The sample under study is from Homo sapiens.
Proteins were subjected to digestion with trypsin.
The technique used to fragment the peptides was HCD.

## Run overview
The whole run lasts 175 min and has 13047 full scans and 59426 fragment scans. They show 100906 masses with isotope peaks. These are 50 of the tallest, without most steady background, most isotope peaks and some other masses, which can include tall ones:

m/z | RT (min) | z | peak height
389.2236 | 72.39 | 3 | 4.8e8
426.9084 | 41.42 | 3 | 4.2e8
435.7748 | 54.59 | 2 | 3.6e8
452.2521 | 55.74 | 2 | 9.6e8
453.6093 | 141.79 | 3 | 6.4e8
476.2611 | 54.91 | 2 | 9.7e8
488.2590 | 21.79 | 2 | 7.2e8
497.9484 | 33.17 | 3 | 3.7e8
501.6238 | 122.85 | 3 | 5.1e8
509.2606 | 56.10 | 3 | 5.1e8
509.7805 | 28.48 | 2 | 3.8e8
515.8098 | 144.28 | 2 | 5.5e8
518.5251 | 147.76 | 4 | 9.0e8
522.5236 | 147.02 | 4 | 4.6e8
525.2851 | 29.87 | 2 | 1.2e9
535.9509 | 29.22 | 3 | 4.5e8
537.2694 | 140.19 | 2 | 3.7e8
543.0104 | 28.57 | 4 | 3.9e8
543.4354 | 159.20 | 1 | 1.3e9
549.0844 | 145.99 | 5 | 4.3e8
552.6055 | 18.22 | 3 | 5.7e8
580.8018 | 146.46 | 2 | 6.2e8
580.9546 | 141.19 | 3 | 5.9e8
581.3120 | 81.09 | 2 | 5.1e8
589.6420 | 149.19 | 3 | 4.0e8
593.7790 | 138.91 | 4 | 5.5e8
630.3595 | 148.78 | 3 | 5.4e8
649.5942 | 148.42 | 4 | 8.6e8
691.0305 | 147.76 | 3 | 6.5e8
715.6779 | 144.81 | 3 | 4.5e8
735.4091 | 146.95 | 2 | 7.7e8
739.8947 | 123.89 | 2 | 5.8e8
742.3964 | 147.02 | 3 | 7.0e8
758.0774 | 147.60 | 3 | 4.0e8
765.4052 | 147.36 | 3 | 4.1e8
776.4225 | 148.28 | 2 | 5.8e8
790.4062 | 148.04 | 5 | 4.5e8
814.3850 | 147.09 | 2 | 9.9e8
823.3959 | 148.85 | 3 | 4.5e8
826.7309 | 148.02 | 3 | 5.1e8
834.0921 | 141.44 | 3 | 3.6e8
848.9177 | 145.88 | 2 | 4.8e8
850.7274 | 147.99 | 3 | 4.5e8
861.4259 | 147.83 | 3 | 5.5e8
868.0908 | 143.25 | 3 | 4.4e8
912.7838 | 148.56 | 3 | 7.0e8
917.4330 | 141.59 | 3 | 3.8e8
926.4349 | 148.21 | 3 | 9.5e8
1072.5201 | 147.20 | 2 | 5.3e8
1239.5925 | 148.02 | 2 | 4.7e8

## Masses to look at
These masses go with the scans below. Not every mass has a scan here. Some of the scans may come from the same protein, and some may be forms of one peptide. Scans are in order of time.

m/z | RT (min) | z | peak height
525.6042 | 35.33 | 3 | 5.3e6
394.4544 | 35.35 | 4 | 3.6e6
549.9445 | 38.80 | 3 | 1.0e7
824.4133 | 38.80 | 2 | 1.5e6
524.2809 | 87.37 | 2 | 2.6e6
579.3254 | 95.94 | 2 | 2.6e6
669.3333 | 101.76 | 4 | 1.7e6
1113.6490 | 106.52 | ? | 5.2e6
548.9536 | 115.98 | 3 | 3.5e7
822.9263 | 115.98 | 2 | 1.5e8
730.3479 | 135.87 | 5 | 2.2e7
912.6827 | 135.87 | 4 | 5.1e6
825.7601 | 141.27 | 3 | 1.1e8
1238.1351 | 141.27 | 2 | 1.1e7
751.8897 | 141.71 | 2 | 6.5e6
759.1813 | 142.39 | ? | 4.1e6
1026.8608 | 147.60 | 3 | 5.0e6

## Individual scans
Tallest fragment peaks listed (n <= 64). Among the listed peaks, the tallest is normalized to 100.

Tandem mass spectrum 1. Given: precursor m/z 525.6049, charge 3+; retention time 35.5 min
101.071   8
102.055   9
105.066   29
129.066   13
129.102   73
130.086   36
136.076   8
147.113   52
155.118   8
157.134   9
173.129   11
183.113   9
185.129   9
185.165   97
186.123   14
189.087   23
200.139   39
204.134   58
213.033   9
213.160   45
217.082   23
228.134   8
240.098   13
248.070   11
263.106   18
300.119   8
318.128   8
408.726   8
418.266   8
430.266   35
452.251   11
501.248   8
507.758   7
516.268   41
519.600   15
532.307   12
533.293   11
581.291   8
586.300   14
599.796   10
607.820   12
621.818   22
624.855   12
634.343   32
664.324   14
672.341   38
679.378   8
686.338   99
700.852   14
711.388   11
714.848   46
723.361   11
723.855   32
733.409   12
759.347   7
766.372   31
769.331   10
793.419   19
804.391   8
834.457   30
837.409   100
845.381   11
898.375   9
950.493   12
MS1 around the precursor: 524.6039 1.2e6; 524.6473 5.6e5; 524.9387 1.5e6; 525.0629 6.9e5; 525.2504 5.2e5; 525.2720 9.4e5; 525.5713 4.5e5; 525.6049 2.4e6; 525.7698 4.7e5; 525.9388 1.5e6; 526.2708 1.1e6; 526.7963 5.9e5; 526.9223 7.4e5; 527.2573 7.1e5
Explained peaks: 147.113 [y1 +K] | 204.134 [y2 +G] | 185.129 [b2 +LA] | 845.381 [b7] | 501.248 [b8^2+ +R] | 586.300 [b10^2+ +AV] | 621.818 [b11^2+ +A] | 686.338 [b12^2+ +E] | 714.848 [b13^2+ +G] | 129.102 [y1-H2O] | 130.086 [y1-NH3] | 186.123 [y2-H2O] | 157.134 [a2] | 519.600 [p-H2O^3+] | 102.055 [imm E]
Hits:
1. LAREEMDRAVAEGK | secure, 99%

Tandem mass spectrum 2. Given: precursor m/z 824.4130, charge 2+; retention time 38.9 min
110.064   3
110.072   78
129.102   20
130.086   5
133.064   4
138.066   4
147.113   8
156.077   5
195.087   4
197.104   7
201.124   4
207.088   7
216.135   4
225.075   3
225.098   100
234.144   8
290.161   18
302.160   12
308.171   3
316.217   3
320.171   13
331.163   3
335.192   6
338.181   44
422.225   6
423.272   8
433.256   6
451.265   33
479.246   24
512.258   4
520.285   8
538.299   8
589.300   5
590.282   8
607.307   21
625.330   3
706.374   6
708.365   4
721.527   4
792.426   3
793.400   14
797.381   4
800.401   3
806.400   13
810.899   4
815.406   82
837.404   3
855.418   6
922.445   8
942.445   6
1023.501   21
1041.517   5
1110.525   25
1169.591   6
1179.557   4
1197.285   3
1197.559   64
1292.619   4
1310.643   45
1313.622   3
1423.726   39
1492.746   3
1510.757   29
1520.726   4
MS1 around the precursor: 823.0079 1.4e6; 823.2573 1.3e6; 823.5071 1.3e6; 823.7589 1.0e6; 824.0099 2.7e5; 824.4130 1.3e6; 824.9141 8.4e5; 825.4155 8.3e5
Explained peaks: 147.113 [y1 +K] | 234.144 [y2 +S] | 335.192 [y3 +T] | 422.225 [y4 +S] | 479.246 [y5 +G] | 607.307 [y6 +Q] | 706.374 [y7 +V] | 793.400 [y8 +S] | 922.445 [y9 +E] | 1023.501 [y10 +T] | 1110.525 [y11 +S] | 1197.559 [y12 +S] | 1310.643 [y13 +I] | 1423.726 [y14 +I] | 1510.757 [y15 +S] | 225.098 [b2 +HS] | 338.181 [b3 +I] | 451.265 [b4 +I] | 538.299 [b5 +S] | 625.330 [b6 +S] | 855.418 [b8 +TE] | 942.445 [b9 +S] | 1041.517 [b10 +V] | 1313.622 [b13 +QGS] | 129.102 [y1-H2O] | 130.086 [y1-NH3] | 216.135 [y2-H2O] | 589.300 [y6-H2O] | 590.282 [y6-NH3] | 1179.557 [y12-H2O] | 1292.619 [y13-H2O] | 1492.746 [y15-H2O] | 207.088 [b2-H2O] | 320.171 [b3-H2O] | 433.256 [b4-H2O] | 520.285 [b5-H2O] | 708.365 [b7-H2O] | 837.404 [b8-H2O] | 197.104 [a2] | 423.272 [a4] | 815.406 [p-H2O^2+] | 201.124 [internal-SI] | 110.072 [imm H]
Hits:
1. HSIISSTESVQGSTSK | secure, 99%

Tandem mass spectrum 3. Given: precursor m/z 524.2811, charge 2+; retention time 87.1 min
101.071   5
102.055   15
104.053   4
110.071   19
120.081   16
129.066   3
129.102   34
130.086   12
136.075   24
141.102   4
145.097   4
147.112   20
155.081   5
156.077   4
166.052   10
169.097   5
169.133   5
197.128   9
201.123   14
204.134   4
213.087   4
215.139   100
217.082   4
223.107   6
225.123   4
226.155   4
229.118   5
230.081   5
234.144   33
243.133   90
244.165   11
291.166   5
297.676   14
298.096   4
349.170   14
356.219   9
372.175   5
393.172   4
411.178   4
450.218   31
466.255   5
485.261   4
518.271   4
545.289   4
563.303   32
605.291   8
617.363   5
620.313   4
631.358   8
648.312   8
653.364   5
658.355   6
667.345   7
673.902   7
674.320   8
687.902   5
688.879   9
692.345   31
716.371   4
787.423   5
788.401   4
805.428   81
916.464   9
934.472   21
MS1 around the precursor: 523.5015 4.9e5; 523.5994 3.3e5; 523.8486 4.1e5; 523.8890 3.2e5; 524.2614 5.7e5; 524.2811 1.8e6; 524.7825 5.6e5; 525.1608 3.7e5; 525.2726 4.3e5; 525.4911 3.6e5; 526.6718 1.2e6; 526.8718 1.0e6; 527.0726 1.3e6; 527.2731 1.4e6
Explained peaks: 147.112 [y1 +K] | 234.144 [y2 +S] | 349.170 [y3 +D] | 450.218 [y4 +T] | 563.303 [y5 +I] | 692.345 [y6 +E] | 805.428 [y7 +L] | 934.472 [y8 +E] | 243.133 [b2 +LE] | 356.219 [b3 +L] | 485.261 [b4 +E] | 129.102 [y1-H2O] | 130.086 [y1-NH3] | 545.289 [y5-H2O] | 787.423 [y7-H2O] | 788.401 [y7-NH3] | 916.464 [y8-H2O] | 225.123 [b2-H2O] | 215.139 [a2] | 217.082 [internal-TD] | 372.175 [internal-ELE] | 102.055 [imm E]
Hits:
1. LELEITDSK | secure, 99%

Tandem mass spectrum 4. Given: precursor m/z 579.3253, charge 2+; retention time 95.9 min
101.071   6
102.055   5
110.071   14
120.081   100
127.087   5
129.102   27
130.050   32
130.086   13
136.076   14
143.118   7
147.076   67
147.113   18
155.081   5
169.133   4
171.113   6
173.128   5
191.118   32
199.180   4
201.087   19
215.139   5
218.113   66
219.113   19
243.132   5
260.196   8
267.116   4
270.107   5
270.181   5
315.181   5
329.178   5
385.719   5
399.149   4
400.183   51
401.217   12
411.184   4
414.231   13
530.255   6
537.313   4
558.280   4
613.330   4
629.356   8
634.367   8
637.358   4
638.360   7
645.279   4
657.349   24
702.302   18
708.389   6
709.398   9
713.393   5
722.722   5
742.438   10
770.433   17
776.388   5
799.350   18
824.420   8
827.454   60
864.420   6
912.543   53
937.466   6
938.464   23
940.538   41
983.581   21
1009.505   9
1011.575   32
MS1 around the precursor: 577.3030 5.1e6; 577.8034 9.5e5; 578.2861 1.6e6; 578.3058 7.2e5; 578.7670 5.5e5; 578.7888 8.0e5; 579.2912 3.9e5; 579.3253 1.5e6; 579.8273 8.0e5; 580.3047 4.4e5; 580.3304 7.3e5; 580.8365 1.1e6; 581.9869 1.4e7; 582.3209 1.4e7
Explained peaks: 147.076 [y1 +Q] | 218.113 [y2 +A] | 558.280 [b5] | 657.349 [b6 +V] | 329.178 [b6^2+] | 770.433 [b7 +I] | 385.719 [b7^2+] | 827.454 [b8 +G] | 414.231 [b8^2+] | 940.538 [b9 +I] | 1011.575 [b10 +A] | 130.050 [y1-NH3] | 201.087 [y2-NH3] | 629.356 [a6] | 742.438 [a7] | 912.543 [a9] | 983.581 [a10] | 270.181 [internal-GVI] | 101.071 [imm Q]
Hits:
1. RLAC[+57.0215]GVIGIAQ | secure, 99%

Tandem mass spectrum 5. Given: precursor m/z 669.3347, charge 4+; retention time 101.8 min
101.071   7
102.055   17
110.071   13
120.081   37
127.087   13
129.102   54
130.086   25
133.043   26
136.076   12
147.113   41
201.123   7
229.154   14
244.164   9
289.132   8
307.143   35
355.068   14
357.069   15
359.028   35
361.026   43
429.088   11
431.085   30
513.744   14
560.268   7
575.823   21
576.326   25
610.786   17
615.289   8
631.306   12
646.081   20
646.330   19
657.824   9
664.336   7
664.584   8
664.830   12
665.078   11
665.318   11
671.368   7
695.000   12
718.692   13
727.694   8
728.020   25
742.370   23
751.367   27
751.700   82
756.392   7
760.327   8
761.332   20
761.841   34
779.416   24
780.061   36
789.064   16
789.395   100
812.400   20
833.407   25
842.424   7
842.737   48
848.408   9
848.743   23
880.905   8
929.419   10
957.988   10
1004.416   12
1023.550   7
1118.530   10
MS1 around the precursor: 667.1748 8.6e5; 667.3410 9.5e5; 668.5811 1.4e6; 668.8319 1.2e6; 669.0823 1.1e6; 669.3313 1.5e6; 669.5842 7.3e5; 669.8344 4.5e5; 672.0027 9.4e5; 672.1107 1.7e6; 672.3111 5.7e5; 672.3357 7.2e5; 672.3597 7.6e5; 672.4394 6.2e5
Explained peaks: 147.113 [y1 +K] | 779.416 [y13^2+] | 957.988 [y16^2+ +EDL] | 560.268 [b5] | 631.306 [b6 +A] | 1004.416 [b9 +EED] | 129.102 [y1-H2O] | 130.086 [y1-NH3] | 664.830 [p-H2O^4+] | 665.078 [p-NH3^4+] | 101.071 [imm Q] | 102.055 [imm E]
Hits:
1. KDSTQAEEDLSEQEQNQLNVLKK | probable, 90%

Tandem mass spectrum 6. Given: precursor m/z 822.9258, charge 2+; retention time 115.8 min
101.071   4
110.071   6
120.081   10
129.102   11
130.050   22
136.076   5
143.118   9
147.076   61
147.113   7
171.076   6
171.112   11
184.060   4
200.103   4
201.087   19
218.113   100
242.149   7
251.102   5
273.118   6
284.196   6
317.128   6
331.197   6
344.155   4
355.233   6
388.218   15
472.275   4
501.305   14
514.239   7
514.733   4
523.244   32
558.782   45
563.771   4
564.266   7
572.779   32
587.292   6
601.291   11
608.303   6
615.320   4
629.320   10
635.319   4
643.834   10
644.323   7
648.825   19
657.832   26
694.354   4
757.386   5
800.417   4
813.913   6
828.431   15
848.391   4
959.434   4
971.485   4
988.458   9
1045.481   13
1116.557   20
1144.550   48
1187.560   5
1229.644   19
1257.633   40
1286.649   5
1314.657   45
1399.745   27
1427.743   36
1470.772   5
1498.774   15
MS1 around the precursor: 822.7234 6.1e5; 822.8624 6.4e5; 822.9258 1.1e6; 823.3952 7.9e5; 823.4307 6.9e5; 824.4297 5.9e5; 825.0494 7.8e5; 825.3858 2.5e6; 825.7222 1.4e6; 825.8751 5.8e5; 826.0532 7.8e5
Against scan 4, this peptide measures about 487.20 Da heavier. The peaks in common include that scan's y1 and y2. Shifted by that mass, divided by the ion's charge: that scan's b5 to 1045.481 (b11 here), b6 to 1144.550 (b12 here), b6^2+ to 572.779 (b12^2+ here), b7 to 1257.633 (b13 here), b7^2+ to 629.320 (b13^2+ here).
Explained peaks: 147.076 [y1 +Q] | 218.113 [y2 +A] | 331.197 [y3 +I] | 388.218 [y4 +G] | 501.305 [y5 +I] | 273.118 [b3 +TGN] | 344.155 [b4 +A] | 828.431 [b9] | 988.458 [b10 +C[+57.0215]] | 1045.481 [b11 +G] | 523.244 [b11^2+] | 1144.550 [b12 +V] | 572.779 [b12^2+] | 1257.633 [b13 +I] | 629.320 [b13^2+] | 1314.657 [b14 +G] | 657.832 [b14^2+] | 1427.743 [b15 +I] | 1498.774 [b16 +A] | 130.050 [y1-NH3] | 200.103 [y2-H2O] | 201.087 [y2-NH3] | 514.239 [b11-H2O^2+] | 514.733 [b11-NH3^2+] | 563.771 [b12-H2O^2+] | 564.266 [b12-NH3^2+] | 648.825 [b14-H2O^2+] | 1116.557 [a12] | 1229.644 [a13] | 1399.745 [a15] | 1470.772 [a16] | 813.913 [p-H2O^2+] | 143.118 [internal-IG-CO] | 171.112 [internal-IG] | 242.149 [internal-GIA] | 284.196 [internal-IGI] | 317.128 [internal-C[+57.0215]GV] | 355.233 [internal-IGIA] | 101.071 [imm Q]
Hits:
1. TGNAGSRLAC[+57.0215]GVIGIAQ | secure, 99%

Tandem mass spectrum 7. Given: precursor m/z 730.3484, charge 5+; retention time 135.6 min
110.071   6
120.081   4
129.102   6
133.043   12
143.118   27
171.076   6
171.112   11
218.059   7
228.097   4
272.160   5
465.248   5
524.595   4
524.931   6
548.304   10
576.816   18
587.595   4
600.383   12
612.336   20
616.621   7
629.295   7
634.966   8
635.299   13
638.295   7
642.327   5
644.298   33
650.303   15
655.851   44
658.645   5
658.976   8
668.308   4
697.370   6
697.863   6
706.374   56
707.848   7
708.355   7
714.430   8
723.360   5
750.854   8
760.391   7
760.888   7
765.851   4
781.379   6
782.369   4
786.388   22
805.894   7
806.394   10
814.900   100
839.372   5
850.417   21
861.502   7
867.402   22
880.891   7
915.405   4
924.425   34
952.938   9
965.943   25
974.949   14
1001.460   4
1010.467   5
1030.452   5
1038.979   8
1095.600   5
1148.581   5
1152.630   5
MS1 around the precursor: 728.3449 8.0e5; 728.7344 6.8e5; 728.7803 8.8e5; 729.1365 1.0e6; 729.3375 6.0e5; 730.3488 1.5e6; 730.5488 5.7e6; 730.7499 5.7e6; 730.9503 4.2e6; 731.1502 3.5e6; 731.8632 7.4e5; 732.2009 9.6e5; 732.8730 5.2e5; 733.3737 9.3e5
Explained peaks: 600.383 [y5] | 714.430 [y6 +N] | 861.502 [y7 +F] | 1095.600 [y9 +PH] | 548.304 [y9^2+] | 1152.630 [y10 +G] | 576.816 [y10^2+] | 612.336 [y11^2+ +A] | 655.851 [y12^2+ +S] | 706.374 [y13^2+ +T] | 786.388 [y14^2+ +C[+57.0215]] | 524.595 [y14^3+] | 814.900 [y15^2+ +G] | 850.417 [y16^2+ +A] | 171.112 [b2 +GL] | 272.160 [b3 +T] | 1148.581 [b11] | 707.848 [b13^2+ +HE] | 781.379 [b14^2+ +F] | 867.402 [b16^2+ +GD] | 924.425 [b17^2+ +N] | 616.621 [b17^3+] | 974.949 [b18^2+ +T] | 650.303 [b18^3+] | 1010.467 [b19^2+ +A] | 1038.979 [b20^2+ +G] | 129.102 [y1-H2O] | 697.370 [y13-H2O^2+] | 697.863 [y13-NH3^2+] | 805.894 [y15-H2O^2+] | 806.394 [y15-NH3^2+] | 965.943 [b18-H2O^2+] | 1001.460 [b19-H2O^2+] | 143.118 [a2] | 218.059 [internal-GC[+57.0215]] | 110.071 [imm H] | 120.081 [imm F] | 133.043 [imm C(cam)] | 524.931 [y14^3+ M+1] | 708.355 [b13^2+ M+1]
Hits:
1. GLTEGLHGFHVHEFGDNTAGC[+57.0215]TSAGPHFNPLSRK | secure, 99%

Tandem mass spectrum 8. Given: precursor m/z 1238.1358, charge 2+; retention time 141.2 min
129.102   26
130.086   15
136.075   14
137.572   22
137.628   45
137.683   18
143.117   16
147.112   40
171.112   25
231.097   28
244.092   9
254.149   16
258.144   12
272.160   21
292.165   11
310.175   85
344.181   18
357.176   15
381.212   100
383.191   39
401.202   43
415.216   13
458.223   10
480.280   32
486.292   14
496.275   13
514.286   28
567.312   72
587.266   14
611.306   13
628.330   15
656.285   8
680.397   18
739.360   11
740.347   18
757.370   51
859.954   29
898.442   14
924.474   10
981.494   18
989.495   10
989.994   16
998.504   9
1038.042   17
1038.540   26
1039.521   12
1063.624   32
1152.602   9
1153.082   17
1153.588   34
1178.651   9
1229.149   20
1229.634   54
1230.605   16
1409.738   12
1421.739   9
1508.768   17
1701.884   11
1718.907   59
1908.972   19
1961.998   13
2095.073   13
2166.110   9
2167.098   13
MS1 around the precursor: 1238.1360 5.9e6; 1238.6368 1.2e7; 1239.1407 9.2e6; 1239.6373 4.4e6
Explained peaks: 147.112 [y1 +K] | 310.175 [y2 +Y] | 381.212 [y3 +A] | 480.280 [y4 +V] | 567.312 [y5 +S] | 680.397 [y6 +L] | 1063.624 [y9 +RNL] | 1178.651 [y10 +D] | 1421.739 [y12 +NE] | 1508.768 [y13 +S] | 1718.907 [y15 +PL] | 859.954 [y15^2+] | 924.474 [y16^2+ +E] | 1961.998 [y17 +N] | 981.494 [y17^2+] | 1038.042 [y18^2+ +L] | 1153.082 [y20^2+ +TE] | 171.112 [b2 +AV] | 272.160 [b3 +T] | 401.202 [b4 +E] | 514.286 [b5 +L] | 628.330 [b6 +N] | 757.370 [b7 +E] | 898.442 [b16^2+] | 1908.972 [b17 +L] | 998.504 [b18^2+ +S] | 2095.073 [b19 +V] | 2166.110 [b20 +A] | 129.102 [y1-H2O] | 130.086 [y1-NH3] | 292.165 [y2-H2O] | 1701.884 [y15-NH3] | 254.149 [b3-H2O] | 383.191 [b4-H2O] | 496.275 [b5-H2O] | 611.306 [b6-NH3] | 739.360 [b7-H2O] | 740.347 [b7-NH3] | 989.495 [b18-H2O^2+] | 989.994 [b18-NH3^2+] | 1039.521 [b19-NH3^2+] | 143.117 [a2] | 486.292 [a5] | 1229.634 [p-NH3^2+] | 231.097 [internal-TE] | 244.092 [internal-NE] | 258.144 [internal-SVA] | 344.181 [internal-TEL] | 357.176 [internal-ELN] | 458.223 [internal-TELN] | 656.285 [internal-PLSNED] | 136.075 [imm Y] | 1038.540 [y18^2+ M+1] | 1153.588 [y20^2+ M+1] | 2167.098 [b20 M+1]
Hits:
1. AVTELNEPLSNEDRNLLSVAYK | secure, 99%

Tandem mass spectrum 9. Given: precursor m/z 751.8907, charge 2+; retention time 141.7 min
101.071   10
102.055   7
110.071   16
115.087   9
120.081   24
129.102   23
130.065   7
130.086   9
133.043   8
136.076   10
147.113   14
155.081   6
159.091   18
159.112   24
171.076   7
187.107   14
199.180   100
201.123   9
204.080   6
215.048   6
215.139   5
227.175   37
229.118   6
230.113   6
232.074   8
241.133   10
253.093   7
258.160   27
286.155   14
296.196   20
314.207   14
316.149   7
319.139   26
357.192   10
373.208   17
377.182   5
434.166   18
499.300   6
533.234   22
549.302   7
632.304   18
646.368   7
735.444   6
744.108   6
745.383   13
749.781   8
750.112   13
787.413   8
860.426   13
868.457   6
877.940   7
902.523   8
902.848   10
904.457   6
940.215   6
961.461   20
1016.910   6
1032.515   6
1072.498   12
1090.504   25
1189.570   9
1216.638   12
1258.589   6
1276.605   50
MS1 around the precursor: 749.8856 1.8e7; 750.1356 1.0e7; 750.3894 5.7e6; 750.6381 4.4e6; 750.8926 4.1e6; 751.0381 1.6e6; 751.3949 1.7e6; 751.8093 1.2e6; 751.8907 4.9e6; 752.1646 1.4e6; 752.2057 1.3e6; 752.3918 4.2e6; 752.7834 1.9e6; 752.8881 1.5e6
Explained peaks: 319.139 [y2 +HY] | 434.166 [y3 +D] | 533.234 [y4 +V] | 632.304 [y5 +V] | 745.383 [y6 +I] | 961.461 [y8 +TD] | 1090.504 [y9 +E] | 1189.570 [y10 +V] | 1276.605 [y11 +S] | 227.175 [b2 +LI] | 314.207 [b3 +S] | 1072.498 [y9-H2O] | 1258.589 [y11-H2O] | 296.196 [b3-H2O] | 199.180 [a2] | 159.112 [internal-SV-CO] | 187.107 [internal-SV] | 201.123 [internal-IS] | 229.118 [internal-VE] | 253.093 [internal-DH] | 316.149 [internal-SVE] | 102.055 [imm E] | 110.071 [imm H] | 136.076 [imm Y]
Hits:
1. LISVETDIVVDHY | secure, 99%

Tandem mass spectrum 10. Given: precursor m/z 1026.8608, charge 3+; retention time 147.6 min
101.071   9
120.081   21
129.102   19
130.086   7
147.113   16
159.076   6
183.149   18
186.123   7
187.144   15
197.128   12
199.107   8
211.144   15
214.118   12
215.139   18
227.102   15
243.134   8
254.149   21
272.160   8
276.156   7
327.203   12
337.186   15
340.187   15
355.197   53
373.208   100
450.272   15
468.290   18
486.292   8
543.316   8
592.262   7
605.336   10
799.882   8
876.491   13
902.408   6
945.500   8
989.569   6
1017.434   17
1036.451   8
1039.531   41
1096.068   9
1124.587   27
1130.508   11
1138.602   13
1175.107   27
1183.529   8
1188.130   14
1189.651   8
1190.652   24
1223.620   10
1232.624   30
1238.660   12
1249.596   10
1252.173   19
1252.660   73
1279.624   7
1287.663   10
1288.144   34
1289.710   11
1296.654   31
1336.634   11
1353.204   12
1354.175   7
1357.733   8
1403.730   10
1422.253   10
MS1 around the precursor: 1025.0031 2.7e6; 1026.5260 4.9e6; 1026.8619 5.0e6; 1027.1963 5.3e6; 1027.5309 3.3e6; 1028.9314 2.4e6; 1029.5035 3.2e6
Explained peaks: 147.113 [y1 +K] | 605.336 [y6] | 876.491 [y9 +GTI] | 989.569 [y10 +L] | 1190.652 [y12 +SN] | 1289.710 [y13 +V] | 945.500 [y18^2+] | 1039.531 [y20^2+ +GM] | 1096.068 [y21^2+ +I] | 1124.587 [y22^2+ +G] | 1175.107 [y23^2+ +T] | 1232.624 [y24^2+ +D] | 1296.654 [y25^2+ +Q] | 1353.204 [y26^2+ +I] | 1403.730 [y27^2+ +T] | 159.076 [b2 +GT] | 272.160 [b3 +I] | 373.208 [b4 +T] | 486.292 [b5 +I] | 129.102 [y1-H2O] | 130.086 [y1-NH3] | 1223.620 [y24-H2O^2+] | 1288.144 [y25-NH3^2+] | 254.149 [b3-H2O] | 355.197 [b4-H2O] | 187.144 [internal-TI-CO] | 197.128 [internal-TI-H2O] | 215.139 [internal-TI] | 243.134 [internal-EL] | 101.071 [imm Q]
Hits:
1. GTITIQDTGIGMTQEELVSNLGTIARSGSK isolated at M+1 | secure, 99%

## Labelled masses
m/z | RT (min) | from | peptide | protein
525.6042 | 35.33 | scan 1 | LAREEMDRAVAEGK | COASY
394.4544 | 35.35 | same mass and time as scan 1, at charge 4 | LAREEMDRAVAEGK | COASY
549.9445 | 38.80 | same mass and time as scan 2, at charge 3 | HSIISSTESVQGSTSK | TRAP1
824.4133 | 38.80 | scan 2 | HSIISSTESVQGSTSK | TRAP1
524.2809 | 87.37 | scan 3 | LELEITDSK | USO1
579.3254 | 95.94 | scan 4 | RLAC[+57.0215]GVIGIAQ | SOD1
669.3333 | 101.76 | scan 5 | KDSTQAEEDLSEQEQNQLNVLKK | NOA1
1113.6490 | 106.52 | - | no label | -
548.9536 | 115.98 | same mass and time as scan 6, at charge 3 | TGNAGSRLAC[+57.0215]GVIGIAQ | SOD1
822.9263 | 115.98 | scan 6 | TGNAGSRLAC[+57.0215]GVIGIAQ | SOD1
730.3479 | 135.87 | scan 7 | GLTEGLHGFHVHEFGDNTAGC[+57.0215]TSAGPHFNPLSRK | SOD1
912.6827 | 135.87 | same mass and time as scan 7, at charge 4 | GLTEGLHGFHVHEFGDNTAGC[+57.0215]TSAGPHFNPLSRK | SOD1
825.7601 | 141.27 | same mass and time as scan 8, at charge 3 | AVTELNEPLSNEDRNLLSVAYK | YWHAH
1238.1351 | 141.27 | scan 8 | AVTELNEPLSNEDRNLLSVAYK | YWHAH
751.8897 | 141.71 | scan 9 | LISVETDIVVDHY | TRAP1
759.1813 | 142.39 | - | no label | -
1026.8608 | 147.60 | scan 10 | GTITIQDTGIGMTQEELVSNLGTIARSGSK isolated at M+1 | TRAP1

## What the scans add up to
- Scans 2, 9 and 10: 3 peptides of Heat shock protein 75 kDa, mitochondrial (TRAP1, Q12931). These scans cover residues 72-87, 152-181 and 547-559 of its 704 residues.
- Scans 4, 6 and 7: 3 peptides of Superoxide dismutase [Cu-Zn] (SOD1, P00441). These scans cover residues 38-71 and 138-154 of its 154 residues.